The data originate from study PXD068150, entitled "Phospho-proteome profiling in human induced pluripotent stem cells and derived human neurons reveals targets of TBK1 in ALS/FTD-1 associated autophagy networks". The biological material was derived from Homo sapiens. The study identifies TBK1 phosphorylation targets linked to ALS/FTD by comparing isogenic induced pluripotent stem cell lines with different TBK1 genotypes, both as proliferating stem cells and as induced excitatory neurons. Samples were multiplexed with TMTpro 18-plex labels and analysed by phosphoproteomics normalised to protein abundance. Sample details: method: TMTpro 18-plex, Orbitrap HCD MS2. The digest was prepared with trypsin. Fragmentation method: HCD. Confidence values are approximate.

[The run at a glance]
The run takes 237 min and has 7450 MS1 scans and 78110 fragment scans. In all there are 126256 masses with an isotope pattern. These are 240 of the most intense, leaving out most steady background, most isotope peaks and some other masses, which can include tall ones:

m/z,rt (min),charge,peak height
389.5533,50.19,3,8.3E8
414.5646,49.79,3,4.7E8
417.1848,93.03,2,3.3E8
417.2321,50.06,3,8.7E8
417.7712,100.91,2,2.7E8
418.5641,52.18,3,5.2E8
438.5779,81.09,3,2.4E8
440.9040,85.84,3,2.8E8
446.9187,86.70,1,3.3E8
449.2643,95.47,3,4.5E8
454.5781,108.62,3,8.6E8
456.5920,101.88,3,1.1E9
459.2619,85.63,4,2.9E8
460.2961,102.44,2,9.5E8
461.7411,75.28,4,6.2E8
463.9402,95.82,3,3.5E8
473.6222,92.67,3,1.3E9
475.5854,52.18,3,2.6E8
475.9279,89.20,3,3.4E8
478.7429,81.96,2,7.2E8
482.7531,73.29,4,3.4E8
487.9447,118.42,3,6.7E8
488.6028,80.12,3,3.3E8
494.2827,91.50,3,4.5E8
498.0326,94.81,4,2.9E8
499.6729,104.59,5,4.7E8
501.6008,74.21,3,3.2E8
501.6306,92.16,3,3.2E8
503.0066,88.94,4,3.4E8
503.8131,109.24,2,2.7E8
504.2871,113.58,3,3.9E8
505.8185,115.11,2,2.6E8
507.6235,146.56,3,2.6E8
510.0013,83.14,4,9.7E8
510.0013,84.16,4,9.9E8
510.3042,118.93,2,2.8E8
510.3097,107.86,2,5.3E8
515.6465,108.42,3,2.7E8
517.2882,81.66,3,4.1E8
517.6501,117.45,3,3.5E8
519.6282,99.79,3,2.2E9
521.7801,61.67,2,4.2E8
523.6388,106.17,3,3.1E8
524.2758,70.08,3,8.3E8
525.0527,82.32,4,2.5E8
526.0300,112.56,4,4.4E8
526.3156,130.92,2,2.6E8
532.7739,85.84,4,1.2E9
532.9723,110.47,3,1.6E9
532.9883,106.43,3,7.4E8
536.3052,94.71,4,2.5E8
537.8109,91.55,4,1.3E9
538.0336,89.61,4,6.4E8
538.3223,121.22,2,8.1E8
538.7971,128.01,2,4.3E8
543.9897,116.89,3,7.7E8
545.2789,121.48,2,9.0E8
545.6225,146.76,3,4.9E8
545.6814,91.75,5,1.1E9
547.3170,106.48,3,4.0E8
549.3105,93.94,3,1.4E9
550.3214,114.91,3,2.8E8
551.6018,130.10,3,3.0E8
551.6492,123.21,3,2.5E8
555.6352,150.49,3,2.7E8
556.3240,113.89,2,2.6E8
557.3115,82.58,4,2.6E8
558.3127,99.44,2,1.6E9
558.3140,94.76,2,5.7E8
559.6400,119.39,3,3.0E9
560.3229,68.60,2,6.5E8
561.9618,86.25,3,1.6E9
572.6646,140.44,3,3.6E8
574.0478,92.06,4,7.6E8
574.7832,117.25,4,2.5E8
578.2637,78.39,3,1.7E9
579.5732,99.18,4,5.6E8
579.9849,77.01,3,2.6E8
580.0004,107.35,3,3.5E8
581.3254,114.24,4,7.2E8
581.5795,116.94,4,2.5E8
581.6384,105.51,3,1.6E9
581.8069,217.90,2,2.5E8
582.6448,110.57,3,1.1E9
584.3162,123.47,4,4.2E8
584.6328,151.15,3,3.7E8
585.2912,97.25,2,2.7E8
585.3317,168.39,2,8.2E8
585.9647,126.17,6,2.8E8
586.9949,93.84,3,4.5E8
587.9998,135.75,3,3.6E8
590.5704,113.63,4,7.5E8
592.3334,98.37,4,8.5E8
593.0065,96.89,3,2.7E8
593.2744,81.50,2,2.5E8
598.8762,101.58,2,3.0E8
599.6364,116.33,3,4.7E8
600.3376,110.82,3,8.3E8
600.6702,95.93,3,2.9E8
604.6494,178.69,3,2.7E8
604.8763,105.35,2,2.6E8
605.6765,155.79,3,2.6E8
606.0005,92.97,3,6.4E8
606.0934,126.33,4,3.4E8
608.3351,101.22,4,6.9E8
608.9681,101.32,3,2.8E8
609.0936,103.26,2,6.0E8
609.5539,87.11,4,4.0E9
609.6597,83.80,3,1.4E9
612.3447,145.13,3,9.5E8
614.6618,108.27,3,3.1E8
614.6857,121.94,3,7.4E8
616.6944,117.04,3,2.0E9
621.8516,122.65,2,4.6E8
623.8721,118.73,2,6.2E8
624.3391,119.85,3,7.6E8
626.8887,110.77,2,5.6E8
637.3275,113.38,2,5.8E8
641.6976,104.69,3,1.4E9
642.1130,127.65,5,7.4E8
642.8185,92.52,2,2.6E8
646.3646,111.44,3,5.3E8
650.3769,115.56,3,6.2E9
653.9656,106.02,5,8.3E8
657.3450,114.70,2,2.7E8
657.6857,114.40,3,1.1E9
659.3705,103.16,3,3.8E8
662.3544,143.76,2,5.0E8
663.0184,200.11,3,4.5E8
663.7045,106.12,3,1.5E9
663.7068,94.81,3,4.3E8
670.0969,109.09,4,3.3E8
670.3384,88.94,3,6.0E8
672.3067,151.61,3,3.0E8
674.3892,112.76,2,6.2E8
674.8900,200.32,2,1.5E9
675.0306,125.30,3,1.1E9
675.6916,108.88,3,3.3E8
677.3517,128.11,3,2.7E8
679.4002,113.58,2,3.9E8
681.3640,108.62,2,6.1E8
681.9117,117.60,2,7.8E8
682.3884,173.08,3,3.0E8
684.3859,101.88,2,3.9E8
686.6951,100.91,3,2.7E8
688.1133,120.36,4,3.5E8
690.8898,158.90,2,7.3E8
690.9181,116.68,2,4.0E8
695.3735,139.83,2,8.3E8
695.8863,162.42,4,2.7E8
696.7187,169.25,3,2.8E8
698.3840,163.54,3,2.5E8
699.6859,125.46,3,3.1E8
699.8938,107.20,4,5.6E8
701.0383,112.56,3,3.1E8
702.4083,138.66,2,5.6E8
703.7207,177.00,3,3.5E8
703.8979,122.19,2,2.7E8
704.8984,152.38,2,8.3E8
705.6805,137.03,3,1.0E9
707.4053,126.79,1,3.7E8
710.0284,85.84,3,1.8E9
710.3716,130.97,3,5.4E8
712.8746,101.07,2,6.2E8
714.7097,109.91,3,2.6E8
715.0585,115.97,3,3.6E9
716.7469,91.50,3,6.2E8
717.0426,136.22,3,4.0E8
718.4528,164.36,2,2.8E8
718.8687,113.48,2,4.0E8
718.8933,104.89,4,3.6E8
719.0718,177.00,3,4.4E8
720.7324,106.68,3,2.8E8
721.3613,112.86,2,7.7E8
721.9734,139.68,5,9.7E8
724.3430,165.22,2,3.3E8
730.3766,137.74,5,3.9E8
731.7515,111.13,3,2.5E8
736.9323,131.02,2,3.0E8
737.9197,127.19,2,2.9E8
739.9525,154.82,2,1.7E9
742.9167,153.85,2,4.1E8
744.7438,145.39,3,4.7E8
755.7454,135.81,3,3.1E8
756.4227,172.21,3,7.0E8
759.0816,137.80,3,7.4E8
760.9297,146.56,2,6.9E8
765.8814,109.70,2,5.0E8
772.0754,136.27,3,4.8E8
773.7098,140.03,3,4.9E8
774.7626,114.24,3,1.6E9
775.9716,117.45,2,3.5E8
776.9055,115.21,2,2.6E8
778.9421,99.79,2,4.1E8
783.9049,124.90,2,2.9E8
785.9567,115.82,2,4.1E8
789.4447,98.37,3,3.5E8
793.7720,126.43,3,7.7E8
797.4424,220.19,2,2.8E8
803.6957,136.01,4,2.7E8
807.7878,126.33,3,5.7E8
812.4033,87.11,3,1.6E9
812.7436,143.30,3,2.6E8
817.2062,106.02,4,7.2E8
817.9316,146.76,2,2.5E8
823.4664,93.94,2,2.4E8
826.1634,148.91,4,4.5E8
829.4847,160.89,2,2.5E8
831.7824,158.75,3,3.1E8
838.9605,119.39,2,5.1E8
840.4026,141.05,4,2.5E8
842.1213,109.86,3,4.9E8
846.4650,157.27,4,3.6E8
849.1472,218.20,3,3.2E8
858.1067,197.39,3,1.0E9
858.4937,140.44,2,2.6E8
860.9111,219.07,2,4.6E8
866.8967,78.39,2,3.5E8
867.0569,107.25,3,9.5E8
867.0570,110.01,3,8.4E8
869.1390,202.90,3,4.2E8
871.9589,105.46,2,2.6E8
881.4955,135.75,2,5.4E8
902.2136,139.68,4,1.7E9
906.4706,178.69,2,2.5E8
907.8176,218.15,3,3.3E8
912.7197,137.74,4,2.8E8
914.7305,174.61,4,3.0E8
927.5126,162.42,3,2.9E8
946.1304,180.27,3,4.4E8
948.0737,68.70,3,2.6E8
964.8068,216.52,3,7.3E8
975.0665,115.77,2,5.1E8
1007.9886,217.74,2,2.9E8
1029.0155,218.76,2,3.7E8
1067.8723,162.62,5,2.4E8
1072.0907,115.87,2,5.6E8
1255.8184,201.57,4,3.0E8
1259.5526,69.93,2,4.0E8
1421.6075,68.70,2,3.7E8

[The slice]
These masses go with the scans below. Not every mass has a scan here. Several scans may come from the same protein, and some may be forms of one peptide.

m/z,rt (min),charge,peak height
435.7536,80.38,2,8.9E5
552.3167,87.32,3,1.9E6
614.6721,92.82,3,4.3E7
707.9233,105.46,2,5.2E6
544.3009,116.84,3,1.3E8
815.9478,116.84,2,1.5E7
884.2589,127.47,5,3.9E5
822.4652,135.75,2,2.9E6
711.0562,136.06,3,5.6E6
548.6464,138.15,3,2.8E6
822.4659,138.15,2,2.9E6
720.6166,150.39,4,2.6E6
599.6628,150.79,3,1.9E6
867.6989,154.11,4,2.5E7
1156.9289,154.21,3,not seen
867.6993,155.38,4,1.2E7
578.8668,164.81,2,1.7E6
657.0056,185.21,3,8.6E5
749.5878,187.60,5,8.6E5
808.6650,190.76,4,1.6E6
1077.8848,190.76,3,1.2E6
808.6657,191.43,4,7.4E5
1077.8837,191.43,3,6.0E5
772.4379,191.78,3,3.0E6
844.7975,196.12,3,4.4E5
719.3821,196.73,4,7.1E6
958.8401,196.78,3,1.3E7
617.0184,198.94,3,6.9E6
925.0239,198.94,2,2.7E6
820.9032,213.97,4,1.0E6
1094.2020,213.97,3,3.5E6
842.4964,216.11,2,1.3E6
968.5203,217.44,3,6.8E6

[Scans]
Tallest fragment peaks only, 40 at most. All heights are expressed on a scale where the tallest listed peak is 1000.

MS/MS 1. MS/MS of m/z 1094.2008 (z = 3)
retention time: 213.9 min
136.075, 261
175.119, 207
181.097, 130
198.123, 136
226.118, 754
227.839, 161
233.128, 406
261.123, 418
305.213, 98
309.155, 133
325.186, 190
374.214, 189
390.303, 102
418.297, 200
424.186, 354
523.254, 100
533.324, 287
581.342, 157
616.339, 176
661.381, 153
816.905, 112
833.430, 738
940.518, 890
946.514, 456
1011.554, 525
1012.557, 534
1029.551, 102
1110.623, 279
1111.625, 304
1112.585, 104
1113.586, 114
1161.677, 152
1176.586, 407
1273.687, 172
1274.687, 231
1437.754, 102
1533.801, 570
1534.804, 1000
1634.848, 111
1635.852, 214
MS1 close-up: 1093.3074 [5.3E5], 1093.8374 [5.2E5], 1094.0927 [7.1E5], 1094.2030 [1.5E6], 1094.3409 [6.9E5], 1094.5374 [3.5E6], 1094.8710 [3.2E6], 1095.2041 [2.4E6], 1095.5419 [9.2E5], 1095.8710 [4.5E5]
Peak assignments:
175.119,y1
374.214,y3
616.339,y5
940.518,y8
1011.554,y9
1110.623,y10
1273.687,y11
1533.801,y13
1634.848,y14
418.297,b1
533.324,b2
661.381,b3
833.430,b5
946.514,b6
1029.551,b7-CH4SO
1176.586,b8-H3PO4
390.303,a1
198.123,internal PQ-CO
226.118,internal PQ
233.128,internal PY-CO
261.123,internal PY
325.186,internal PQV
424.186,internal PYY
523.254,internal PYYV
136.075,imm(Y)
305.213,cleaved tag
1012.557,y9 isotope
1111.625,y10 isotope
1274.687,y11 isotope
1534.804,y13 isotope
1635.852,y14 isotope
Candidate: [+304.2071]-IDQGDLM[+15.9949]T[+79.9663]PQFTPYYVAPQVLEAQR
Confidence: good
From: MAP kinase-activated protein kinase 5 (MAPKAPK5, Q8IW41)

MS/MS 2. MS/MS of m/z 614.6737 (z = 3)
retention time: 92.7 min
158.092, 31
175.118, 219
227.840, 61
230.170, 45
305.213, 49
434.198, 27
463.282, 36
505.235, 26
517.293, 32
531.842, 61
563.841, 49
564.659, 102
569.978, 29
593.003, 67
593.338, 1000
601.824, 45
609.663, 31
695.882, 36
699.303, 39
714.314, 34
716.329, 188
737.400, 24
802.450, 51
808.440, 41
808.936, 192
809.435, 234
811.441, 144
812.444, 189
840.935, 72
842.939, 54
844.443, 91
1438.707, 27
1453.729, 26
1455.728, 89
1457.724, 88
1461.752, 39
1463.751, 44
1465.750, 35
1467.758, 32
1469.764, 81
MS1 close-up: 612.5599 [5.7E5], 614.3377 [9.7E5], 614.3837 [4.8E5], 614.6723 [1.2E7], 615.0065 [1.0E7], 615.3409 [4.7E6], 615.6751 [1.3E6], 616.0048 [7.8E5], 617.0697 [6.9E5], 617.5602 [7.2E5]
Peak assignments:
175.118,y1
434.198,y4
505.235,y5
716.329,y7
695.882,y10 2+
563.841,b4 2+
158.092,y1-NH3
699.303,y7-NH3
517.293,b2-CH4SO
593.338,p-CH4SO 3+
305.213,cleaved tag
Candidate: [+304.2071]-M[+15.9949]ELK[+304.2071]PNAGSDR
Confidence: firm
From: Ran-specific GTPase-activating protein (RANBP1, P43487)

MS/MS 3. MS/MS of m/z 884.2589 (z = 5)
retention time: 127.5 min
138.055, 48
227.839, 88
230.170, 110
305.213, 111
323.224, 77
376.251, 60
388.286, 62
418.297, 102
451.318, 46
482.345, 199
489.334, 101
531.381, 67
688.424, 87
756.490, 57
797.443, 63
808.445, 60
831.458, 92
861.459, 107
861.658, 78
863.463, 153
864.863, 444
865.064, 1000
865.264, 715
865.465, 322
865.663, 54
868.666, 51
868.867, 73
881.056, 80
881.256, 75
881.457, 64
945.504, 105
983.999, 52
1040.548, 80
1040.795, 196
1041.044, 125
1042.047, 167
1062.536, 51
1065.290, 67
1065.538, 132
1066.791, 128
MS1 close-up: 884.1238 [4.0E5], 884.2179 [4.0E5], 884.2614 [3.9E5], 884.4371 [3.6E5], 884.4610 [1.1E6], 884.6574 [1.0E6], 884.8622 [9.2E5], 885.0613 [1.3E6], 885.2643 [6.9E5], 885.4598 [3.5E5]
Peak assignments: none
Candidate: no confident match

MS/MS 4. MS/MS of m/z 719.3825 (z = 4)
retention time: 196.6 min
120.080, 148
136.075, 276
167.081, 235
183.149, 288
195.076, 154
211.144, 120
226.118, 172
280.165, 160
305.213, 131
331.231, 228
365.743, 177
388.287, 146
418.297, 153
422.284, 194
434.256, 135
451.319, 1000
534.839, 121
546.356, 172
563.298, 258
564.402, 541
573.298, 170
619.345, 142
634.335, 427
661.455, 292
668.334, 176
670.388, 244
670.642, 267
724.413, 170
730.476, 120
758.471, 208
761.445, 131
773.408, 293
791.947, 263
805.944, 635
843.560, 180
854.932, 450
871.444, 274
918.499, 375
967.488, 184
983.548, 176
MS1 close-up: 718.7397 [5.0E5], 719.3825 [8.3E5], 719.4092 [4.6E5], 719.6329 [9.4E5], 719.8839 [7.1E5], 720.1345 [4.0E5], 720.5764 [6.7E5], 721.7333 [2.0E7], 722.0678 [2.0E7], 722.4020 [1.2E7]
Peak assignments:
451.319,y1
564.402,y2
661.455,y3
331.231,y3 2+
434.256,b1
563.298,b2
634.335,b3
668.334,b9 2+
773.408,b11 2+
854.932,b12 2+
967.488,b14 2+
730.476,y4-H3PO4
365.743,y4-H3PO4 2+
843.560,y5-H3PO4
422.284,y5-H3PO4 2+
534.839,y7-H3PO4 2+
871.444,b6-H3PO4
619.345,b9-H3PO4 2+
724.413,b11-H3PO4 2+
805.944,b12-H3PO4 2+
918.499,b14-H3PO4 2+
183.149,internal PL-CO
211.144,internal PL
226.118,internal PQ
136.075,imm(Y)
305.213,cleaved tag
Candidate: [+304.2071]-EEAPAS[+79.9663]PLRPLYPQIS[+79.9663]PLK[+304.2071]
Confidence: firm
From: Forkhead box protein K1 (FOXK1, P85037)

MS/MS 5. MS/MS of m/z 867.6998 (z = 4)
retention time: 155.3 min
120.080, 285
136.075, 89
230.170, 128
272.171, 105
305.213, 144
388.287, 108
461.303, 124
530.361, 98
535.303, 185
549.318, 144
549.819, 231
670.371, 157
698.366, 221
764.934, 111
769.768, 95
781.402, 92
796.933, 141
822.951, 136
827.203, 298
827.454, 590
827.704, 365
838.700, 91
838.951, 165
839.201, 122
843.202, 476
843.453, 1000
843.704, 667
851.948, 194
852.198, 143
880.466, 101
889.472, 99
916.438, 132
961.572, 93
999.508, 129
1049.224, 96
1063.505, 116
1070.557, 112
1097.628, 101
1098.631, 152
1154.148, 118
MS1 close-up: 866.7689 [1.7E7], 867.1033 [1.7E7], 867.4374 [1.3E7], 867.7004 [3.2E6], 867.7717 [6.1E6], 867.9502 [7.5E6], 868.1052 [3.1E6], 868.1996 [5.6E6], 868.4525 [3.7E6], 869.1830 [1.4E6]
Peak assignments:
272.171,y2
961.572,y6
535.303,b2
698.366,b3
916.438,b5
1063.505,b6
796.933,b8 2+
889.472,y14-H3PO4 2+
1154.148,y16-H3PO4 2+
781.402,b4-CH4SO
999.508,b6-CH4SO
670.371,a3
843.202,p-H3PO4 4+
120.080,imm(F)
136.075,imm(Y)
305.213,cleaved tag
843.453,p-H3PO4 4+ isotope
843.704,p-H3PO4 4+ 2nd isotope
Candidate: [+304.2071]-TEYM[+15.9949]AFPK[+304.2071]PFES[+79.9663]SSSIGAEK[+304.2071]PR
Confidence: speculative
Other possibilities: [+304.2071]-TEYM[+15.9949]AFPK[+304.2071]PFESSSS[+79.9663]IGAEK[+304.2071]PR, speculative; [+304.2071]-TEYM[+15.9949]AFPK[+304.2071]PFESSS[+79.9663]SIGAEK[+304.2071]PR, speculative; [+304.2071]-TEYM[+15.9949]AFPK[+304.2071]PFESS[+79.9663]SSIGAEK[+304.2071]PR, speculative
The doubt is over which residue is modified.
From: Pericentriolar material 1 protein (PCM1, Q15154)

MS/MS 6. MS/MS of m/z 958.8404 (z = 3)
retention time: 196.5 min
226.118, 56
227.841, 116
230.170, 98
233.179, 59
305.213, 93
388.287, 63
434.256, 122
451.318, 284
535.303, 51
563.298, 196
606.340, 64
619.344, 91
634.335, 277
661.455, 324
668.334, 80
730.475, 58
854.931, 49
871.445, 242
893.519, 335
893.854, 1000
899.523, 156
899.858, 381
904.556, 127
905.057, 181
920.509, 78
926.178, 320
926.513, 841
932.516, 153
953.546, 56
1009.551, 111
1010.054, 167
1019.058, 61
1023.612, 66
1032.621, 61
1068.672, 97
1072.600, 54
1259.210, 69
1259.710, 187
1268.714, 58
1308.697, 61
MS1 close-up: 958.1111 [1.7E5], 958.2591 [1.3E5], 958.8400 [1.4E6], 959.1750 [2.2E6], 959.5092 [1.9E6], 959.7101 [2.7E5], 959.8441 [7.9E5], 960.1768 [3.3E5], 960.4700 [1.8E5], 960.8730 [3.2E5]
The same neutral mass as scan 4, in a different charge state and at about the same time. The peaks in common include that scan's b1, b2, b3, b9 2+, b12 2+, y1 and y3.
Peak assignments:
451.318,y1
661.455,y3
535.303,y6 2+
953.546,y13 2+
434.256,b1
563.298,b2
634.335,b3
668.334,b9 2+
854.931,b12 2+
730.475,y4-H3PO4
1068.672,y7-H3PO4
904.556,y13-H3PO4 2+
871.445,b6-H3PO4
619.344,b9-H3PO4 2+
606.340,a3
926.178,p-H3PO4 3+
305.213,cleaved tag
905.057,y13-H3PO4 2+ isotope
926.513,p-H3PO4 3+ isotope
Candidate: [+304.2071]-EEAPAS[+79.9663]PLRPLYPQIS[+79.9663]PLK[+304.2071]
Confidence: firm
From: Forkhead box protein K1 (FOXK1, P85037)

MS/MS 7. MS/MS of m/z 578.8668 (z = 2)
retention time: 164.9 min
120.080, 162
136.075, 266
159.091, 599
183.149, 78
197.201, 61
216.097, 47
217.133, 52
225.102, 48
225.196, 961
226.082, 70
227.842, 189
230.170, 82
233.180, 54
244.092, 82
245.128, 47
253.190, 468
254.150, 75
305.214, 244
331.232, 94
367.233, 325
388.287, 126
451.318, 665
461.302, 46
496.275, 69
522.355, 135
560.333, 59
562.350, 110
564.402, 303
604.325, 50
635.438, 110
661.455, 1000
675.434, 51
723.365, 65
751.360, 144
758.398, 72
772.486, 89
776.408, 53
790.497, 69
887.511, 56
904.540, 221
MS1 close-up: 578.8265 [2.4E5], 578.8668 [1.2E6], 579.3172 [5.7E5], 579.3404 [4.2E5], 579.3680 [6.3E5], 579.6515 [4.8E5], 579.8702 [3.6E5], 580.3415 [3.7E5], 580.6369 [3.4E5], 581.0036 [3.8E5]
Peak assignments:
451.318,y1
661.455,y3
496.275,b5
305.214,cleaved tag
Candidate: [+42.0106]-GPVSLLPK[+304.2071]
Confidence: fair
Other possibilities: [+42.0106]-GPVSLPLK[+304.2071], speculative
Two adjacent residues could be the other way round.
From: Clavesin-1 (CLVS1, Q8IUQ0), if the peptide is right

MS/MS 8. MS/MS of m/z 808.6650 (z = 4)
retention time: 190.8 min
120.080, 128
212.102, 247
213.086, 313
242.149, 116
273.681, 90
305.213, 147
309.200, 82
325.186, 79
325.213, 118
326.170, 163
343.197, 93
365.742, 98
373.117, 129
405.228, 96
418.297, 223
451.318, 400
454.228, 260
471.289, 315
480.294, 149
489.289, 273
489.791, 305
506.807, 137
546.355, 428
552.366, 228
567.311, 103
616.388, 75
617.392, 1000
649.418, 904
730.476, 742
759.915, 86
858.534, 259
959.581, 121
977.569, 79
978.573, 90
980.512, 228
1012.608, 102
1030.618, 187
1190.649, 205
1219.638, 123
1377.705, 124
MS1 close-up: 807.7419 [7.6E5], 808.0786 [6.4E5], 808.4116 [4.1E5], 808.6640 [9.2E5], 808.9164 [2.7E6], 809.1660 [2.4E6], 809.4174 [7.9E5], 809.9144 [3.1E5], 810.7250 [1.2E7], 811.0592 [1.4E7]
Peak assignments:
451.318,y1
552.366,y2
649.418,y3
325.213,y3 2+
405.228,y4 2+
980.512,y6
418.297,b1
546.355,b2
617.392,b3
730.476,b4
858.534,b5
959.581,b6
1030.618,b7
1190.649,b8
1219.638,y9-H3PO4
1377.705,y11-H3PO4
1012.608,b7-H2O
213.086,internal PD
242.149,internal LQ
325.186,internal LQT-H2O
326.170,internal PDL
343.197,internal LQT
373.117,internal C[+57.0215]PD
454.228,internal PDLQ
567.311,internal PDLQL
305.213,cleaved tag
Candidate: [+304.2071]-IQALQTAC[+57.0215]PDLQLSAAS[+79.9663]VGNC[+57.0215]PTK[+304.2071]
Confidence: good
Other possibilities: [+304.2071]-IQALQTAC[+57.0215]PDLQLS[+79.9663]AASVGNC[+57.0215]PTK[+304.2071], speculative
The doubt is over which residue is modified.
From: Pericentriolar material 1 protein (PCM1, Q15154)

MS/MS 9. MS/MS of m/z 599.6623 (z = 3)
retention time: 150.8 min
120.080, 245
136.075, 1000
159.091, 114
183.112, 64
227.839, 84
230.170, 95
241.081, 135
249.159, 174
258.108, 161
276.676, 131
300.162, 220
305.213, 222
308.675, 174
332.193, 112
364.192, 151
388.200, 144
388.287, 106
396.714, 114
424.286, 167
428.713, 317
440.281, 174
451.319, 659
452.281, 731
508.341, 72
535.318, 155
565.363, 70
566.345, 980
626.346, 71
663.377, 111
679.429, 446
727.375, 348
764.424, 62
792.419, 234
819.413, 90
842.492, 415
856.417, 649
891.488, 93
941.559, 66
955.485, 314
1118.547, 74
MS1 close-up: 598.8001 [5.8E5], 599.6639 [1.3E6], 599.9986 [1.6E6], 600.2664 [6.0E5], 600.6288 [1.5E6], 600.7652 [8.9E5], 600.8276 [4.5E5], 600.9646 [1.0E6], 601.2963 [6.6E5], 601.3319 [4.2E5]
Peak assignments:
451.319,y1
566.345,y2
679.429,y3
842.492,y4
941.559,y5
452.281,b1
727.375,b3
856.417,b4
955.485,b5
1118.547,b6
535.318,b2-CH4SO
663.377,b3-CH4SO
792.419,b4-CH4SO
891.488,b5-CH4SO
424.286,a1
258.108,internal QE
120.080,imm(F)
136.075,imm(Y)
305.213,cleaved tag
Candidate: [+304.2071]-FM[+15.9949]QEVYLDK[+304.2071]
Confidence: firm
From: Guanine nucleotide-binding protein-like 3-like protein (GNL3L, Q9NVN8)

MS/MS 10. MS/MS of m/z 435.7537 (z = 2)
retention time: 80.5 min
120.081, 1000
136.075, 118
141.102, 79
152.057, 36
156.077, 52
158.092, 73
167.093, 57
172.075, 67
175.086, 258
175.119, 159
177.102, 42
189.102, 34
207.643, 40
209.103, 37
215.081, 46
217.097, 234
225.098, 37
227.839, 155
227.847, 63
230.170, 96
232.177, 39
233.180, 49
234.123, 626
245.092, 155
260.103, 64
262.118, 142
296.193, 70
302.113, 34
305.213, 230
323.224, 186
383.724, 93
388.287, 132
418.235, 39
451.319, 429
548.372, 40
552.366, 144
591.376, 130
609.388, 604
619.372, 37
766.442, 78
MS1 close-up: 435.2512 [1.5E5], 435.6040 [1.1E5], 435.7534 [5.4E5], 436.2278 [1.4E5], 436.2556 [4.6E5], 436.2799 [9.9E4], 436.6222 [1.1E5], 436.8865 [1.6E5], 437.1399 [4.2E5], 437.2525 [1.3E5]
Peak assignments: none
Candidate: not identified

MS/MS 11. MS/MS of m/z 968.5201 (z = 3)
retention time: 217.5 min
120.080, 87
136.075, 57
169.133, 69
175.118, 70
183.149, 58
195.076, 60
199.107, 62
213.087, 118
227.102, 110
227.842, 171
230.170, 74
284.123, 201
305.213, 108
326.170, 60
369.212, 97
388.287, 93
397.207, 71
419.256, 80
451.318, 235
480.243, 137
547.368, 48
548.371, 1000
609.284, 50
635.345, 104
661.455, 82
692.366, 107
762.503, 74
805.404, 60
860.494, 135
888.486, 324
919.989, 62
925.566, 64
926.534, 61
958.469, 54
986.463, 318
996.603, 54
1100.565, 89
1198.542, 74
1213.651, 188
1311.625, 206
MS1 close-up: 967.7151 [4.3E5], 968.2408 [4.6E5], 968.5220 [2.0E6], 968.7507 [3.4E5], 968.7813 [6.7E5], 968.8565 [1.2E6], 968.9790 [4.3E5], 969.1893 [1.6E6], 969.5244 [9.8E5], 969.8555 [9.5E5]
Peak assignments:
451.318,y1
548.371,y2
661.455,y3
762.503,y4
925.566,y5
996.603,y6
419.256,b1
986.463,b6
1198.542,b8
1311.625,b9
635.345,b3-H3PO4
692.366,b4-H3PO4
888.486,b6-H3PO4
1100.565,b8-H3PO4
1213.651,b9-H3PO4
958.469,a6
199.107,internal PE-CO
213.087,internal PD
227.102,internal PE
284.123,internal PEG
326.170,internal PDL
397.207,internal LPEG
609.284,internal PDLPEG
120.080,imm(F)
136.075,imm(Y)
305.213,cleaved tag
Candidate: [+304.2071]-NFS[+79.9663]GPVPDLPEGITVAYTIPK[+304.2071]
Confidence: firm
From: Ubiquitin-like modifier-activating enzyme 5 (UBA5, Q9GZZ9)

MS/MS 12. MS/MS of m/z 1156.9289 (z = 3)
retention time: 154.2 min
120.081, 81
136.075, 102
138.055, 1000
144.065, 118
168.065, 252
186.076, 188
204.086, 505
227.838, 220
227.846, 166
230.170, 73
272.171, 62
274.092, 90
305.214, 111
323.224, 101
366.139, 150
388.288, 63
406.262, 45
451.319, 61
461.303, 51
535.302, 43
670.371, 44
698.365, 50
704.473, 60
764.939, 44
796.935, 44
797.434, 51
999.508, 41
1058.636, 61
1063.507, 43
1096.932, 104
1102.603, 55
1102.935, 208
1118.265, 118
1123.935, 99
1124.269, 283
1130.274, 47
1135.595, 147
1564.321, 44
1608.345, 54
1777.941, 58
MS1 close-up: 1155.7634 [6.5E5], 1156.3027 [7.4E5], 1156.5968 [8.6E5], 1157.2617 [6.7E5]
Peak assignments:
272.171,y2
704.473,y3
406.262,b1
535.302,b2
698.365,b3
1063.507,b6
796.935,b8 2+
1777.941,y14-H3PO4
999.508,b6-CH4SO
670.371,a3
1123.935,p-H3PO4 3+
120.081,imm(F)
136.075,imm(Y)
305.214,cleaved tag
797.434,b8 2+ isotope
1124.269,p-H3PO4 3+ isotope
Candidate: [+304.2071]-TEYM[+15.9949]AFPK[+304.2071]PFES[+79.9663]SSSIGAEK[+304.2071]PR with an M+1 precursor
Confidence: speculative
Other possibilities: [+304.2071]-TEYM[+15.9949]AFPK[+304.2071]PFESSSS[+79.9663]IGAEK[+304.2071]PR with an M+1 precursor, speculative; [+304.2071]-TEYM[+15.9949]AFPK[+304.2071]PFESS[+79.9663]SSIGAEK[+304.2071]PR with an M+1 precursor, speculative; [+304.2071]-TEYM[+15.9949]AFPK[+304.2071]PFESSS[+79.9663]SIGAEK[+304.2071]PR with an M+1 precursor, speculative
The doubt is over which residue is modified.
From: Pericentriolar material 1 protein (PCM1, Q15154)

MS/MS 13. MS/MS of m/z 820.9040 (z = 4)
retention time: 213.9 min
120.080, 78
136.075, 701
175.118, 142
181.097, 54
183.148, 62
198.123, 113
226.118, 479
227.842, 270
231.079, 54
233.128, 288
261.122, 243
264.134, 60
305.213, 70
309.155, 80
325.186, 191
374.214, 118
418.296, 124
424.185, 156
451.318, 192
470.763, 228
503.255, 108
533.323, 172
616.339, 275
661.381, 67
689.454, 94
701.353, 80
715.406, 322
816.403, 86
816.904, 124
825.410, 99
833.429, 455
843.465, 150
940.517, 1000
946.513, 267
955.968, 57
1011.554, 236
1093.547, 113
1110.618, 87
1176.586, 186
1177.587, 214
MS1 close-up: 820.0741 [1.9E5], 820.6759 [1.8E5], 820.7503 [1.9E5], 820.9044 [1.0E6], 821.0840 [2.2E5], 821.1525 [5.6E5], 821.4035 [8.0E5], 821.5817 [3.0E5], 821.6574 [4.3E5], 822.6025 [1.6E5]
The same neutral mass as scan 1, in a different charge state and at about the same time. The peaks in common include scan 1's b5, b6, y1, y3, y5, y8, y9 and y10.
Peak assignments:
175.118,y1
374.214,y3
503.255,y4
616.339,y5
715.406,y6
843.465,y7
940.517,y8
470.763,y8 2+
1011.554,y9
1110.618,y10
418.296,b1
533.323,b2
661.381,b3
833.429,b5
946.513,b6
1093.547,b7
1176.586,b8-H3PO4
816.403,p-H2O 4+
198.123,internal PQ-CO
226.118,internal PQ
233.128,internal PY-CO
261.122,internal PY
325.186,internal PQV
424.185,internal PYY
120.080,imm(F)
136.075,imm(Y)
305.213,cleaved tag
1177.587,b8-H3PO4 isotope
Candidate: [+304.2071]-IDQGDLM[+15.9949]T[+79.9663]PQFTPYYVAPQVLEAQR
Confidence: good
Other possibilities: [+304.2071]-IDQGDLM[+15.9949]TPQFT[+79.9663]PYYVAPQVLEAQR, speculative
The doubt is over which residue is modified.
From: MAP kinase-activated protein kinase 5 (MAPKAPK5, Q8IW41)

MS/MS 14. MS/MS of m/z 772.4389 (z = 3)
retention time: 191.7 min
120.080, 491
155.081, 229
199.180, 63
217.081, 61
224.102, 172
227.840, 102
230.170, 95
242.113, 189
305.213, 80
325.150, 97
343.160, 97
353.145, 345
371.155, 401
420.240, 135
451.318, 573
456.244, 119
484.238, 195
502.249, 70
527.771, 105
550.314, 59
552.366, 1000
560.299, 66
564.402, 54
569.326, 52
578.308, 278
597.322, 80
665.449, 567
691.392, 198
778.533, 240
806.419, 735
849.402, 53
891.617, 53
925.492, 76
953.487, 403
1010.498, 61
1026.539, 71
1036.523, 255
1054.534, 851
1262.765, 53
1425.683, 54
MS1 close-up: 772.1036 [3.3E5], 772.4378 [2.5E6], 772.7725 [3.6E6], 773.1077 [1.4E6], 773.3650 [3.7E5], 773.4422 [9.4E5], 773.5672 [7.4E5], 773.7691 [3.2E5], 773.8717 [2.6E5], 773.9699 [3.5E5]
Peak assignments:
451.318,y1
552.366,y2
665.449,y3
778.533,y4
891.617,y5
420.240,b1
578.308,b3
691.392,b4
806.419,b5
953.487,b6
1054.534,b7
560.299,b3-H2O
1036.523,b7-H2O
550.314,a3
925.492,a6
1026.539,a7
155.081,internal PG
217.081,internal SE
224.102,internal PGS-H2O
242.113,internal PGS
343.160,internal TPGS
371.155,internal PGSE
484.238,internal PGSEL
597.322,internal PGSELL
120.080,imm(F)
305.213,cleaved tag
Candidate: [+304.2071]-DGTIDFTPGSELLITK[+304.2071]
Confidence: firm
From: Unconventional myosin-Ic (MYO1C, O00159)

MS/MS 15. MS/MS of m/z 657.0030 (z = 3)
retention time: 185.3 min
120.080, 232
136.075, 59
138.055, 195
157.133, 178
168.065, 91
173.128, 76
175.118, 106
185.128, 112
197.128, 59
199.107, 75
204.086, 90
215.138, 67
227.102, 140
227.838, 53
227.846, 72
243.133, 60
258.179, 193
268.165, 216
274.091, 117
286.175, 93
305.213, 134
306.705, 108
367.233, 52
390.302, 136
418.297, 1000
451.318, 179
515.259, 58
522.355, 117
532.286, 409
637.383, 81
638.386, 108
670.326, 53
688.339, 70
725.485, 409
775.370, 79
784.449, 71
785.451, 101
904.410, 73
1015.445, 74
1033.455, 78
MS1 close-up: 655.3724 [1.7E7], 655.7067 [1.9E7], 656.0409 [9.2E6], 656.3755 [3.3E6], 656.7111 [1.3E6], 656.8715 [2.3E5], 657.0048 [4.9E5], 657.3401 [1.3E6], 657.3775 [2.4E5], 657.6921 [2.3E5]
Peak assignments:
175.118,y1
532.286,y4
418.297,b1
725.485,b4
515.259,y4-NH3
688.339,y6-H3PO4
775.370,y7-H3PO4
904.410,y8-H3PO4
1033.455,y9-H3PO4
390.302,a1
215.138,internal IE-CO
243.133,internal IE
136.075,imm(Y)
305.213,cleaved tag
Candidate: [+304.2071]-IPPIIEESSS[+79.9663]PPYR
Confidence: fair
Other possibilities: [+304.2071]-IPPIIEESS[+79.9663]SPPYR, speculative; [+304.2071]-IPPIIEES[+79.9663]SSPPYR, speculative
The doubt is over which residue is modified.
From: Connector enhancer of kinase suppressor of ras 3 (CNKSR3, Q6P9H4)

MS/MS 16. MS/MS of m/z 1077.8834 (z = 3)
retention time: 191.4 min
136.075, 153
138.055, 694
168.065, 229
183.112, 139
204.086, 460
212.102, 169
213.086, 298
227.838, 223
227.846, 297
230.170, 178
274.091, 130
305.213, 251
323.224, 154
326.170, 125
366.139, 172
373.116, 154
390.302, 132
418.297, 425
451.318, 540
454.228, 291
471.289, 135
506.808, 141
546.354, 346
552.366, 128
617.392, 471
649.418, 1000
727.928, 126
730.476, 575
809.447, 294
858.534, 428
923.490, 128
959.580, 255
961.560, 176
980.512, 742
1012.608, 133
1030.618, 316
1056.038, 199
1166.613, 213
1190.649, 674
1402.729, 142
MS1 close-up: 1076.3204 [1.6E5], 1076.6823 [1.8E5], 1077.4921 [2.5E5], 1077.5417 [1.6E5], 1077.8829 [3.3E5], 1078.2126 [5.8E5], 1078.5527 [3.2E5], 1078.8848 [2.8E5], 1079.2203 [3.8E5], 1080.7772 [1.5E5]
The same neutral mass as scan 8, at another charge. A modification may sit on another residue here, which would move the fragments between the two sites. The peaks in common include that scan's b5, b6, b7, b8, y1, y2, y3 and y6.
Peak assignments:
451.318,y1
552.366,y2
649.418,y3
809.447,y4
923.490,y5
980.512,y6
1166.613,y8
418.297,b1
546.354,b2
617.392,b3
730.476,b4
858.534,b5
959.580,b6
1030.618,b7
1190.649,b8
1402.729,b10
1012.608,b7-H2O
390.302,a1
213.086,internal PD
326.170,internal PDL
373.116,internal C[+57.0215]PD
454.228,internal PDLQ
305.213,cleaved tag
Candidate: [+304.2071]-IQALQTAC[+57.0215]PDLQLS[+79.9663]AASVGNC[+57.0215]PTK[+304.2071]
Confidence: good
From: Pericentriolar material 1 protein (PCM1, Q15154)

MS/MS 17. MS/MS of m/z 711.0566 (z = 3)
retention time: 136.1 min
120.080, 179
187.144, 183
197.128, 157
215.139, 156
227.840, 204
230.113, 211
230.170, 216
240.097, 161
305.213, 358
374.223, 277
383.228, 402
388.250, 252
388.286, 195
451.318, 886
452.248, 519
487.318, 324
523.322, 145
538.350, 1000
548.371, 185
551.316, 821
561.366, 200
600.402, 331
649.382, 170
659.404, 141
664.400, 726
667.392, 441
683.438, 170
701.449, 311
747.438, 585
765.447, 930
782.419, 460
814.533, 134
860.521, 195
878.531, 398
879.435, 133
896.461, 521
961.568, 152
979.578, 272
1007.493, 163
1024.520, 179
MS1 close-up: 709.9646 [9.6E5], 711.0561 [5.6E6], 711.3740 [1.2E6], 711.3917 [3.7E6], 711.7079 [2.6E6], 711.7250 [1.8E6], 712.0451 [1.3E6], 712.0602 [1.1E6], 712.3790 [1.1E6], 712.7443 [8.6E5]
Peak assignments:
451.318,y1
538.350,y2
667.392,y3
782.419,y4
896.461,y5
1024.520,y6
452.248,b1
551.316,b2
664.400,b3
765.447,b4
878.531,b5
979.578,b6
649.382,y3-H2O
879.435,y5-NH3
1007.493,y6-NH3
487.318,b2-CH4SO
600.402,b3-CH4SO
701.449,b4-CH4SO
747.438,b4-H2O
814.533,b5-CH4SO
860.521,b5-H2O
961.568,b6-H2O
523.322,a2
187.144,internal LT-CO
197.128,internal LT-H2O
215.139,internal LT
230.113,internal TQ
305.213,cleaved tag
Candidate: [+304.2071]-M[+15.9949]VLTLTQQNDESK[+304.2071]
Confidence: firm
From: Pericentriolar material 1 protein (PCM1, Q15154)

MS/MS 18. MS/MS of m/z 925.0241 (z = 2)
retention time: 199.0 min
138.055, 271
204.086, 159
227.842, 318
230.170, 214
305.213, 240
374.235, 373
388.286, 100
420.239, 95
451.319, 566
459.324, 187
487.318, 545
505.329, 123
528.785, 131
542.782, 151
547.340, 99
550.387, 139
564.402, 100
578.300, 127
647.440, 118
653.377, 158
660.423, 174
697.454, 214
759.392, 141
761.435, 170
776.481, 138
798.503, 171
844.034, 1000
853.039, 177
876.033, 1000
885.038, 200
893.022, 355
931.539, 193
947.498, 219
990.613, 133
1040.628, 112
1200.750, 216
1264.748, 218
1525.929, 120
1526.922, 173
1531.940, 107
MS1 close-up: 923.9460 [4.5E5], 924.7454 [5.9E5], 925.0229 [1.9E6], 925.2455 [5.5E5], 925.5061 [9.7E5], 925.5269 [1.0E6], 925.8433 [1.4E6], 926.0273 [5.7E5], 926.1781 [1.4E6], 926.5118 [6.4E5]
Peak assignments:
451.319,y1
564.402,y2
1264.748,y8
647.440,y3-CH4SO
776.481,y4-CH4SO
990.613,y6-CH4SO
1200.750,y8-CH4SO
487.318,b2-H3PO4
697.454,b4-H3PO4
798.503,b5-H3PO4
1040.628,b7-H3PO4
876.033,p-H3PO4 2+
893.022,p-CH4SO 2+
305.213,cleaved tag
Candidate: [+304.2071]-S[+79.9663]LPITIEM[+15.9949]LK[+304.2071]
Confidence: firm
From: Phosphatase and actin regulator 4 (PHACTR4, Q8IZ21)

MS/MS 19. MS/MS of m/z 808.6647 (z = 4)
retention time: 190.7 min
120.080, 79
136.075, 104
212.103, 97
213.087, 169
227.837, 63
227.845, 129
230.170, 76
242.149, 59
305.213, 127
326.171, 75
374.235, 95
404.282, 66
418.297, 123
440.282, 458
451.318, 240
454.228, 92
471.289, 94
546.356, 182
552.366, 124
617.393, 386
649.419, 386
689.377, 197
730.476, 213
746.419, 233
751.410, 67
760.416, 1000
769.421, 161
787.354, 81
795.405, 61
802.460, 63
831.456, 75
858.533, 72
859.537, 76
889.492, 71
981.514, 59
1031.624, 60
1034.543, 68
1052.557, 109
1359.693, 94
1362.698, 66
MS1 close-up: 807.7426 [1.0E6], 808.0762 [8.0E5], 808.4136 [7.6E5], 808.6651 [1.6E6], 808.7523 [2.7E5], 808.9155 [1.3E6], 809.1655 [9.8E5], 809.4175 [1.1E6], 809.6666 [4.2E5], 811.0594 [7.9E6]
Same precursor as scan 8 and at about the same time. A modification may sit on another residue here, which would move the fragments between the two sites. Shared peaks include that scan's b1, b2, b3, b4, b5, y1, y2 and y3.
Peak assignments:
451.318,y1
552.366,y2
649.419,y3
981.514,y16 2+
418.297,b1
546.356,b2
617.393,b3
730.476,b4
858.533,b5
326.171,internal PDL
454.228,internal PDLQ
305.213,cleaved tag
859.537,b5 isotope
Candidate: [+304.2071]-IQALQT[+79.9663]AC[+57.0215]PDLQLSAASVGNC[+57.0215]PTK[+304.2071]
Confidence: good
From: Pericentriolar material 1 protein (PCM1, Q15154)

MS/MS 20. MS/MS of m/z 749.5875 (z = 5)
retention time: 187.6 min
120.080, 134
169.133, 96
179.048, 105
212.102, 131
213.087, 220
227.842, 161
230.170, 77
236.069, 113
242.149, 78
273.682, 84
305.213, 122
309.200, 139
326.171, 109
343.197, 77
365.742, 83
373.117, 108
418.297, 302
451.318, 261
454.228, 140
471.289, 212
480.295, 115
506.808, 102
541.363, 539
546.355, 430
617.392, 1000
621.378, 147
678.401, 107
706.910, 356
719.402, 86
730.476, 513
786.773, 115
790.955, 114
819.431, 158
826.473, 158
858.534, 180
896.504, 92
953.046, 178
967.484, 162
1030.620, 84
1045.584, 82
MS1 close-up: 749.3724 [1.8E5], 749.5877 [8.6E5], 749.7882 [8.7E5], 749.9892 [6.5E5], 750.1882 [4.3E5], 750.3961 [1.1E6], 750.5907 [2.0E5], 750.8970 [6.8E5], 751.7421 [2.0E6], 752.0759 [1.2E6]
Against scan 8, this peptide measures about 512.27 Da heavier. Recurring here: scan 8's b1, b2, b3, b4, b5, b7 and y1.
Peak assignments:
451.318,y1
541.363,y4 2+
621.378,y5 2+
678.401,y6 2+
706.910,y7 2+
418.297,b1
546.355,b2
617.392,b3
730.476,b4
858.534,b5
1030.620,b7
790.955,y9-H3PO4 2+
826.473,y10-H3PO4 2+
213.087,internal PD
242.149,internal LQ
326.171,internal PDL
343.197,internal LQT
373.117,internal C[+57.0215]PD
454.228,internal PDLQ
305.213,cleaved tag
Candidate: [+304.2071]-IQALQTAC[+57.0215]PDLQLS[+79.9663]AAS[+79.9663]VGNC[+57.0215]PTK[+304.2071]K[+304.2071]
Confidence: fair
Other possibilities: [+304.2071]-IQALQT[+79.9663]AC[+57.0215]PDLQLSAAS[+79.9663]VGNC[+57.0215]PTK[+304.2071]K[+304.2071], speculative
The doubt is over which residue is modified.
From: Pericentriolar material 1 protein (PCM1, Q15154)

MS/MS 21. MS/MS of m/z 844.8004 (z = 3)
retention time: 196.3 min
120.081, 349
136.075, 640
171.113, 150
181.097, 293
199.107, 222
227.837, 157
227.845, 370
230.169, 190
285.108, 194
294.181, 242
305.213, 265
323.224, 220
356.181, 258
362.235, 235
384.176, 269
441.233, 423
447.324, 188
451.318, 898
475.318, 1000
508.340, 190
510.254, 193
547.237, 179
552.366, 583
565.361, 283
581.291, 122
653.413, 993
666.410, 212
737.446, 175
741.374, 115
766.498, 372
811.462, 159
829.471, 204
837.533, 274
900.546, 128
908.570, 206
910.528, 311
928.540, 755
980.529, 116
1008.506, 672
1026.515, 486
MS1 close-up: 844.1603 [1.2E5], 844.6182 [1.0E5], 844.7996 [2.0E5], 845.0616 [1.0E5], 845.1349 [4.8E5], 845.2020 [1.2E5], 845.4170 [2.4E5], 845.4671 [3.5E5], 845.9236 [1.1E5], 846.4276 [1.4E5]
Peak assignments:
451.318,y1
552.366,y2
653.413,y3
766.498,y4
837.533,y5
908.570,y6
362.235,b1
475.318,b2
1026.515,b7
829.471,b6-H3PO4
928.540,b7-H3PO4
1008.506,b7-H2O
447.324,a2
171.113,internal PT-CO
181.097,internal PT-H2O
199.107,internal PT
441.233,internal PTLE
305.213,cleaved tag
Candidate: [+304.2071]-GIPS[+79.9663]TSVPTLESAAAITTK[+304.2071]
Confidence: tentative
Other possibilities: [+304.2071]-GIPST[+79.9663]SVPTLESAAAITTK[+304.2071], tentative; [+304.2071]-GIPSTS[+79.9663]VPTLESAAAITTK[+304.2071], speculative
The doubt is over which residue is modified.
From: Phosphatase and actin regulator 4 (PHACTR4, Q8IZ21)

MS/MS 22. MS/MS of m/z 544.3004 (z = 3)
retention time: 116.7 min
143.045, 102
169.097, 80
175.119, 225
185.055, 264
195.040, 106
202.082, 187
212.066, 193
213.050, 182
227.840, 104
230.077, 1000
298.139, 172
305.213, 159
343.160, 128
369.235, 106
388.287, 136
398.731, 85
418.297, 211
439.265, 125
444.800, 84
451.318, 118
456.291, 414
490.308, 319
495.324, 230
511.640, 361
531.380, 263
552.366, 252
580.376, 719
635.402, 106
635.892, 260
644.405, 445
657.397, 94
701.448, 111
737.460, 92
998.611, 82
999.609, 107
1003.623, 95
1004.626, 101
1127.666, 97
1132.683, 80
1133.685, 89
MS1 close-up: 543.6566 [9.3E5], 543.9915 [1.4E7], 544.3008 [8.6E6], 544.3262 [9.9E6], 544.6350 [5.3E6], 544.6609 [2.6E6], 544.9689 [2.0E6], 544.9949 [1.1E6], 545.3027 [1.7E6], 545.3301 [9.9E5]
Peak assignments:
451.318,y1
552.366,y2
398.731,y4 2+
418.297,b1
531.380,b2
635.402,y3-CH4SO
737.460,b4-H3PO4
369.235,b4-H3PO4 2+
511.640,p-H3PO4 3+
305.213,cleaved tag
Candidate: [+304.2071]-LLHS[+79.9663]PM[+15.9949]TK[+304.2071]
Confidence: firm
From: Guanine nucleotide-binding protein-like 3-like protein (GNL3L, Q9NVN8)

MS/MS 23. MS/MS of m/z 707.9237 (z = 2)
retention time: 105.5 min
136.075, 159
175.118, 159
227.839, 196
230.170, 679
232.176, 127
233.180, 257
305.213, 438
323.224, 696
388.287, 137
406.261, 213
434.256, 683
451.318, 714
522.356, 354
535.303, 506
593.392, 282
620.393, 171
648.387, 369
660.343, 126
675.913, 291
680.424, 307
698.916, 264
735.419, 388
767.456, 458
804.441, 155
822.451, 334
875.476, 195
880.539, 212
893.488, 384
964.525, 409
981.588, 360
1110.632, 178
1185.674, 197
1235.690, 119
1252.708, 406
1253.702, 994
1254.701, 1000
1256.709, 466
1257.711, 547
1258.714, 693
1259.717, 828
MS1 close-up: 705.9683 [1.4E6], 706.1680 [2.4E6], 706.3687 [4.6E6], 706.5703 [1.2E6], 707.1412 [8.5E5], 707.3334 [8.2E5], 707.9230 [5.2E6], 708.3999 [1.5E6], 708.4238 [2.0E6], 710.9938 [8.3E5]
Peak assignments:
451.318,y1
522.356,y2
593.392,y3
680.424,y4
767.456,y5
880.539,y6
981.588,y7
434.256,b1
535.303,b2
648.387,b3
735.419,b4
822.451,b5
893.488,b6
964.525,b7
804.441,b5-H2O
875.476,b6-H2O
406.261,a1
620.393,a3
698.916,p-H2O 2+
305.213,cleaved tag
Candidate: [+304.2071]-ETLSSAAK[+304.2071]
Confidence: firm
From: Echinoderm microtubule-associated protein-like 4 (EML4, Q9HC35)

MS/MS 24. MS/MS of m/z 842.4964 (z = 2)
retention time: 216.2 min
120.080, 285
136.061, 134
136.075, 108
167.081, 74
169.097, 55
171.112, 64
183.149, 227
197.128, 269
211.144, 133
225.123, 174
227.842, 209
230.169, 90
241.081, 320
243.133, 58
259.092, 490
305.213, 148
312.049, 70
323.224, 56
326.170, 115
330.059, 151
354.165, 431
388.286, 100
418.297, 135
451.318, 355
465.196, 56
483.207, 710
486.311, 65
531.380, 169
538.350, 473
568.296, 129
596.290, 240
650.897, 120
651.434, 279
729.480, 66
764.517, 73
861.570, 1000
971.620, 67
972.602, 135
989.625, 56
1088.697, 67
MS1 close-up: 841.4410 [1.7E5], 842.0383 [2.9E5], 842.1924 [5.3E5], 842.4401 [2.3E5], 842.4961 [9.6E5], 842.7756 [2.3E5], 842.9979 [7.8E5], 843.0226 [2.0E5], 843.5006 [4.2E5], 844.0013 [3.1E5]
Peak assignments: none
Candidate: unassigned

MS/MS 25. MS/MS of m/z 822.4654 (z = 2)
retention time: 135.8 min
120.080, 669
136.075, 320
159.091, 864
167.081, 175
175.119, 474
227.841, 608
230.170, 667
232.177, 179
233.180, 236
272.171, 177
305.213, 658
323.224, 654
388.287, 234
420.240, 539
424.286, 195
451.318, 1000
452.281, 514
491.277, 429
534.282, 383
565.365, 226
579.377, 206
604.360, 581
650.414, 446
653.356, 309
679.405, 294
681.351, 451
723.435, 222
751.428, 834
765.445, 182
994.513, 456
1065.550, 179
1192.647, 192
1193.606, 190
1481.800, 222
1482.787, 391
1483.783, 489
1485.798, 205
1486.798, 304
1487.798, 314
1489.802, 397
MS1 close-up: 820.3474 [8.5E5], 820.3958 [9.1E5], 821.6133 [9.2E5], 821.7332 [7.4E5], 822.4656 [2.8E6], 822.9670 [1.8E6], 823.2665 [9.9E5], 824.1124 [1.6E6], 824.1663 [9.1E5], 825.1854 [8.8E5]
Peak assignments:
451.318,y1
579.377,y2
650.414,y3
765.445,y4
1192.647,y8
452.281,b1
565.365,b2
679.405,b3
994.513,b6
1065.550,b7
1193.606,b8
424.286,a1
120.080,imm(F)
305.213,cleaved tag
Candidate: [+304.2071]-FLNAEN[+0.9840]AQK[+304.2071]
Confidence: firm
From: Ran-specific GTPase-activating protein (RANBP1, P43487)

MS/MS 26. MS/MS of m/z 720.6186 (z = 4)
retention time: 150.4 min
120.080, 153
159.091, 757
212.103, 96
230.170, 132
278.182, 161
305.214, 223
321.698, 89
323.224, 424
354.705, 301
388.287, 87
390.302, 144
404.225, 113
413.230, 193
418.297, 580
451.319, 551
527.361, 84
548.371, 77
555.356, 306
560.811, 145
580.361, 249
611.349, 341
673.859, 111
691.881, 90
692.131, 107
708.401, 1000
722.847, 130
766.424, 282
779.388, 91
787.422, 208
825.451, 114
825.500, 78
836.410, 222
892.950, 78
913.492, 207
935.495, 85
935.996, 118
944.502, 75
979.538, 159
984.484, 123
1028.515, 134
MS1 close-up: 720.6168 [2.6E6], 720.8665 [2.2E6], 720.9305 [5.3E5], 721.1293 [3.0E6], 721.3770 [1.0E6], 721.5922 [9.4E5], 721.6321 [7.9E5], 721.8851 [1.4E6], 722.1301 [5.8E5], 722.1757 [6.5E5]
Peak assignments:
451.319,y1
611.349,y2
708.401,y3
354.705,y3 2+
418.297,b1
825.500,b4
722.847,b9 2+
779.388,b10 2+
836.410,b11 2+
892.950,b12 2+
560.811,b7-H3PO4 2+
673.859,b9-H3PO4 2+
787.422,b11-H3PO4 2+
944.502,b14-H3PO4 2+
984.484,b14-H2O 2+
390.302,a1
159.091,imm(W)
305.214,cleaved tag
Candidate: [+304.2071]-LNHRPS[+79.9663]EPELNLNSWPC[+57.0215]K[+304.2071]
Confidence: good
Other possibilities: [+304.2071]-LHNRPS[+79.9663]EPELNLNSWPC[+57.0215]K[+304.2071], speculative
Two adjacent residues could be the other way round.
From: Phosphatase and actin regulator 4 (PHACTR4, Q8IZ21)

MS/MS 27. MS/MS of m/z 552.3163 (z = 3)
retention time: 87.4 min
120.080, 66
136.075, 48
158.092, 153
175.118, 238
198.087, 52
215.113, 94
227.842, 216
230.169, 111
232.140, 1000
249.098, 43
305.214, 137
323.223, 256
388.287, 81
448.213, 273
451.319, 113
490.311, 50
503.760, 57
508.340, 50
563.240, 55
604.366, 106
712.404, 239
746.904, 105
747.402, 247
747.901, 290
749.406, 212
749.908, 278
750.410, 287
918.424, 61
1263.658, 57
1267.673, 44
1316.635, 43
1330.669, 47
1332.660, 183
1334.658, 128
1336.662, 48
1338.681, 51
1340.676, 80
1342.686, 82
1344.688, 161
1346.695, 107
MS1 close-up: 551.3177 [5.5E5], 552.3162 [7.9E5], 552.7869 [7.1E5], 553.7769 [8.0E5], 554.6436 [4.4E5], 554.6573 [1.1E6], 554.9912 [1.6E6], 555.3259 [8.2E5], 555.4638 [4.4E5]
Peak assignments:
175.118,y1
232.140,y2
448.213,y4
563.240,y5
918.424,y8
490.311,b3 2+
604.366,b5 2+
712.404,b7 2+
158.092,y1-NH3
215.113,y2-NH3
305.214,cleaved tag
Candidate: [+304.2071]-K[+304.2071]NQLDTN[+0.9840]GR
Confidence: firm
From: Pericentriolar material 1 protein (PCM1, Q15154)

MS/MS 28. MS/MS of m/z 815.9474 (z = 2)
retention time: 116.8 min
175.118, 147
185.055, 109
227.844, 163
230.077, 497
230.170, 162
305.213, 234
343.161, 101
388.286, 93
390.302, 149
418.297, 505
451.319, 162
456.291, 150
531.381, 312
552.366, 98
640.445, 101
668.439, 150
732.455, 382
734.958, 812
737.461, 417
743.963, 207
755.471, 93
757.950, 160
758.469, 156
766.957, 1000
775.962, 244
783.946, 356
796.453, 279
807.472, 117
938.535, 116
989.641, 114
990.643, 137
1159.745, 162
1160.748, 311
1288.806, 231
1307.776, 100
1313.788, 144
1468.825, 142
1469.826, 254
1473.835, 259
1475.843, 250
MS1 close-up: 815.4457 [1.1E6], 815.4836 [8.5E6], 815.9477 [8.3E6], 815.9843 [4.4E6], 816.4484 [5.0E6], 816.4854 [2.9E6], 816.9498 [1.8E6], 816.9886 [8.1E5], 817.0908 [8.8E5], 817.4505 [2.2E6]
The same neutral mass as scan 22, at another charge and at about the same time. Recurring here: scan 22's b1, b2, y1 and y2.
Peak assignments:
451.319,y1
552.366,y2
796.453,y4
418.297,b1
531.381,b2
668.439,b3
732.455,y4-CH4SO
737.461,b4-H3PO4
390.302,a1
640.445,a3
766.957,p-H3PO4 2+
783.946,p-CH4SO 2+
305.213,cleaved tag
Candidate: [+304.2071]-LLHS[+79.9663]PM[+15.9949]TK[+304.2071]
Confidence: firm
From: Guanine nucleotide-binding protein-like 3-like protein (GNL3L, Q9NVN8)

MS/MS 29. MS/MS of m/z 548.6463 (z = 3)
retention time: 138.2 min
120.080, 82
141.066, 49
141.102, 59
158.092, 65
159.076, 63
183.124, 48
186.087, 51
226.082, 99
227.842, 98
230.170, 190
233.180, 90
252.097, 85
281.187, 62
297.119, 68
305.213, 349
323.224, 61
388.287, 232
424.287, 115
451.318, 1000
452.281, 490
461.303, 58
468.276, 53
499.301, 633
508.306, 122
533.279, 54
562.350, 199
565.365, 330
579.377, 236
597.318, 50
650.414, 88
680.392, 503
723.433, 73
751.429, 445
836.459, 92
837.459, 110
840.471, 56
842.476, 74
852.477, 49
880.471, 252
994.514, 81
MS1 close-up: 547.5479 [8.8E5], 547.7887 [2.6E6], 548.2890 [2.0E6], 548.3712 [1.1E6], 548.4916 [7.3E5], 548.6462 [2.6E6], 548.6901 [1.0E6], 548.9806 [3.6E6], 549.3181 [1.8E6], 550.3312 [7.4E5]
Same neutral mass as scan 25, at another charge, but 2 min later. A modification may sit on another residue here, which would move the fragments between the two sites. Recurring here: that scan's b1, b2, b6, y1, y2 and y3.
Peak assignments:
451.318,y1
579.377,y2
650.414,y3
452.281,b1
565.365,b2
680.392,b3
751.429,b4
880.471,b5
994.514,b6
562.350,y2-NH3
424.287,a1
723.433,a4
852.477,a5
158.092,internal NA-CO
186.087,internal NA
120.080,imm(F)
305.213,cleaved tag
Candidate: [+304.2071]-FLN[+0.9840]AENAQK[+304.2071]
Confidence: firm
From: Ran-specific GTPase-activating protein (RANBP1, P43487)

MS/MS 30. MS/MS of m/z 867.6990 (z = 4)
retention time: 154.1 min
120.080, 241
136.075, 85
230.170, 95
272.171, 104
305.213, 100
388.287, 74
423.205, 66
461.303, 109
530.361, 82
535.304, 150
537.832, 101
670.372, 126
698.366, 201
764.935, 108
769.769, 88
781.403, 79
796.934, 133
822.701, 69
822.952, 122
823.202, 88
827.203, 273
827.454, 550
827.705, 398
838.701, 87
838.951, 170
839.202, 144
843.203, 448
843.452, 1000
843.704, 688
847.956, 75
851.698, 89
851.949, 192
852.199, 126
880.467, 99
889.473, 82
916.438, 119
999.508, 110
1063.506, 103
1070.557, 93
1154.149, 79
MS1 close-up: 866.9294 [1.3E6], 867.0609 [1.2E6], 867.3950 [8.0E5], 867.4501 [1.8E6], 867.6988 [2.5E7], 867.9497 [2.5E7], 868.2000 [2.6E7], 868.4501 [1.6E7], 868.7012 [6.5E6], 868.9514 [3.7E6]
Peak assignments:
272.171,y2
537.832,y7 2+
535.304,b2
698.366,b3
916.438,b5
1063.506,b6
796.934,b8 2+
1070.557,b13 2+
889.473,y14-H3PO4 2+
1154.149,y16-H3PO4 2+
781.403,b4-CH4SO
999.508,b6-CH4SO
670.372,a3
843.203,p-H3PO4 4+
851.698,p-CH4SO 4+
120.080,imm(F)
136.075,imm(Y)
305.213,cleaved tag
843.452,p-H3PO4 4+ isotope
843.704,p-H3PO4 4+ 2nd isotope
851.949,p-CH4SO 4+ isotope
852.199,p-CH4SO 4+ 2nd isotope
Candidate: [+304.2071]-TEYM[+15.9949]AFPK[+304.2071]PFESSSS[+79.9663]IGAEK[+304.2071]PR
Confidence: speculative
Other possibilities: [+304.2071]-TEYM[+15.9949]AFPK[+304.2071]PFES[+79.9663]SSSIGAEK[+304.2071]PR, speculative; [+304.2071]-TEYM[+15.9949]AFPK[+304.2071]PFESSS[+79.9663]SIGAEK[+304.2071]PR, speculative; [+304.2071]-TEYM[+15.9949]AFPK[+304.2071]PFESS[+79.9663]SSIGAEK[+304.2071]PR, speculative
The doubt is over which residue is modified.
From: Pericentriolar material 1 protein (PCM1, Q15154)

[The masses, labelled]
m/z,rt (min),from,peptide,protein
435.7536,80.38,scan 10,no label,-
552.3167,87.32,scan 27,[+304.2071]-K[+304.2071]NQLDTN[+0.9840]GR,PCM1
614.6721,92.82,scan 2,[+304.2071]-M[+15.9949]ELK[+304.2071]PNAGSDR,RANBP1
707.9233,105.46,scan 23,[+304.2071]-ETLSSAAK[+304.2071],EML4
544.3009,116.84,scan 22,[+304.2071]-LLHS[+79.9663]PM[+15.9949]TK[+304.2071],GNL3L
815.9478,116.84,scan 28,[+304.2071]-LLHS[+79.9663]PM[+15.9949]TK[+304.2071],GNL3L
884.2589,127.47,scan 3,no label,-
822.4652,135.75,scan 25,[+304.2071]-FLNAEN[+0.9840]AQK[+304.2071],RANBP1
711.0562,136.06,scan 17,[+304.2071]-M[+15.9949]VLTLTQQNDESK[+304.2071],PCM1
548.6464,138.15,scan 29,[+304.2071]-FLN[+0.9840]AENAQK[+304.2071],RANBP1
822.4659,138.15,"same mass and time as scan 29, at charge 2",[+304.2071]-FLN[+0.9840]AENAQK[+304.2071],RANBP1
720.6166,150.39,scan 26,[+304.2071]-LNHRPS[+79.9663]EPELNLNSWPC[+57.0215]K[+304.2071],PHACTR4
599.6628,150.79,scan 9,[+304.2071]-FM[+15.9949]QEVYLDK[+304.2071],GNL3L
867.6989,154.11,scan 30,[+304.2071]-TEYM[+15.9949]AFPK[+304.2071]PFESSSS[+79.9663]IGAEK[+304.2071]PR (site uncertain),PCM1
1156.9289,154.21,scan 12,[+304.2071]-TEYM[+15.9949]AFPK[+304.2071]PFES[+79.9663]SSSIGAEK[+304.2071]PR with an M+1 precursor (site uncertain),PCM1
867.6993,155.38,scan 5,[+304.2071]-TEYM[+15.9949]AFPK[+304.2071]PFES[+79.9663]SSSIGAEK[+304.2071]PR (site uncertain),PCM1
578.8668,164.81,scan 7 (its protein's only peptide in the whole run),[+42.0106]-GPVSLLPK[+304.2071] (uncertain),"CLVS1, if the peptide is right (rests on one peptide)"
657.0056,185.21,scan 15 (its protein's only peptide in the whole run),[+304.2071]-IPPIIEESSS[+79.9663]PPYR (site uncertain),CNKSR3 (rests on one peptide)
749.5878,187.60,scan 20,[+304.2071]-IQALQTAC[+57.0215]PDLQLS[+79.9663]AAS[+79.9663]VGNC[+57.0215]PTK[+304.2071]K[+304.2071] (site uncertain),PCM1
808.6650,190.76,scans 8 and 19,[+304.2071]-IQALQT[+79.9663]AC[+57.0215]PDLQLSAASVGNC[+57.0215]PTK[+304.2071],PCM1
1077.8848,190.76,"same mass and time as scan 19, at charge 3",[+304.2071]-IQALQT[+79.9663]AC[+57.0215]PDLQLSAASVGNC[+57.0215]PTK[+304.2071],PCM1
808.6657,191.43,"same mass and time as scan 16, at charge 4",[+304.2071]-IQALQTAC[+57.0215]PDLQLS[+79.9663]AASVGNC[+57.0215]PTK[+304.2071],PCM1
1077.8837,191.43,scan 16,[+304.2071]-IQALQTAC[+57.0215]PDLQLS[+79.9663]AASVGNC[+57.0215]PTK[+304.2071],PCM1
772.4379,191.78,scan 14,[+304.2071]-DGTIDFTPGSELLITK[+304.2071],MYO1C
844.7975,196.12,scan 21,[+304.2071]-GIPS[+79.9663]TSVPTLESAAAITTK[+304.2071] (site uncertain),PHACTR4
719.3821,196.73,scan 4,[+304.2071]-EEAPAS[+79.9663]PLRPLYPQIS[+79.9663]PLK[+304.2071],FOXK1
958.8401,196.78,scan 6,[+304.2071]-EEAPAS[+79.9663]PLRPLYPQIS[+79.9663]PLK[+304.2071],FOXK1
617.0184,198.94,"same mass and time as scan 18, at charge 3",[+304.2071]-S[+79.9663]LPITIEM[+15.9949]LK[+304.2071],PHACTR4
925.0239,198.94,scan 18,[+304.2071]-S[+79.9663]LPITIEM[+15.9949]LK[+304.2071],PHACTR4
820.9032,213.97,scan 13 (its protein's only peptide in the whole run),[+304.2071]-IDQGDLM[+15.9949]T[+79.9663]PQFTPYYVAPQVLEAQR (site uncertain),MAPKAPK5 (rests on one peptide)
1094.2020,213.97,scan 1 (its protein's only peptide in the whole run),[+304.2071]-IDQGDLM[+15.9949]T[+79.9663]PQFTPYYVAPQVLEAQR,MAPKAPK5 (rests on one peptide)
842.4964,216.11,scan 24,no label,-
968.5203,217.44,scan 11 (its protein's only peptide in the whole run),[+304.2071]-NFS[+79.9663]GPVPDLPEGITVAYTIPK[+304.2071],UBA5 (rests on one peptide)

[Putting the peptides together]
- Scans 2, 25 and 29: 2 peptides of Ran-specific GTPase-activating protein (RANBP1, P43487). These scans cover residues 108-118 and 142-150 of its 201 residues.
- Scans 5, 8, 12, 16, 17, 19, 20, 27 and 30: 5 peptides of Pericentriolar material 1 protein (PCM1, Q15154). These scans cover residues 763-787, 1174-1195, 1241-1249 and 1627-1639 of its 2024 residues.
- Scans 9, 22 and 28: 2 peptides of Guanine nucleotide-binding protein-like 3-like protein (GNL3L, Q9NVN8). These scans cover residues 289-297 and 462-469 of its 582 residues.
- Scans 18, 21 and 26: 3 peptides of Phosphatase and actin regulator 4 (PHACTR4, Q8IZ21). These scans cover residues 299-317, 464-473 and 552-569 of its 702 residues.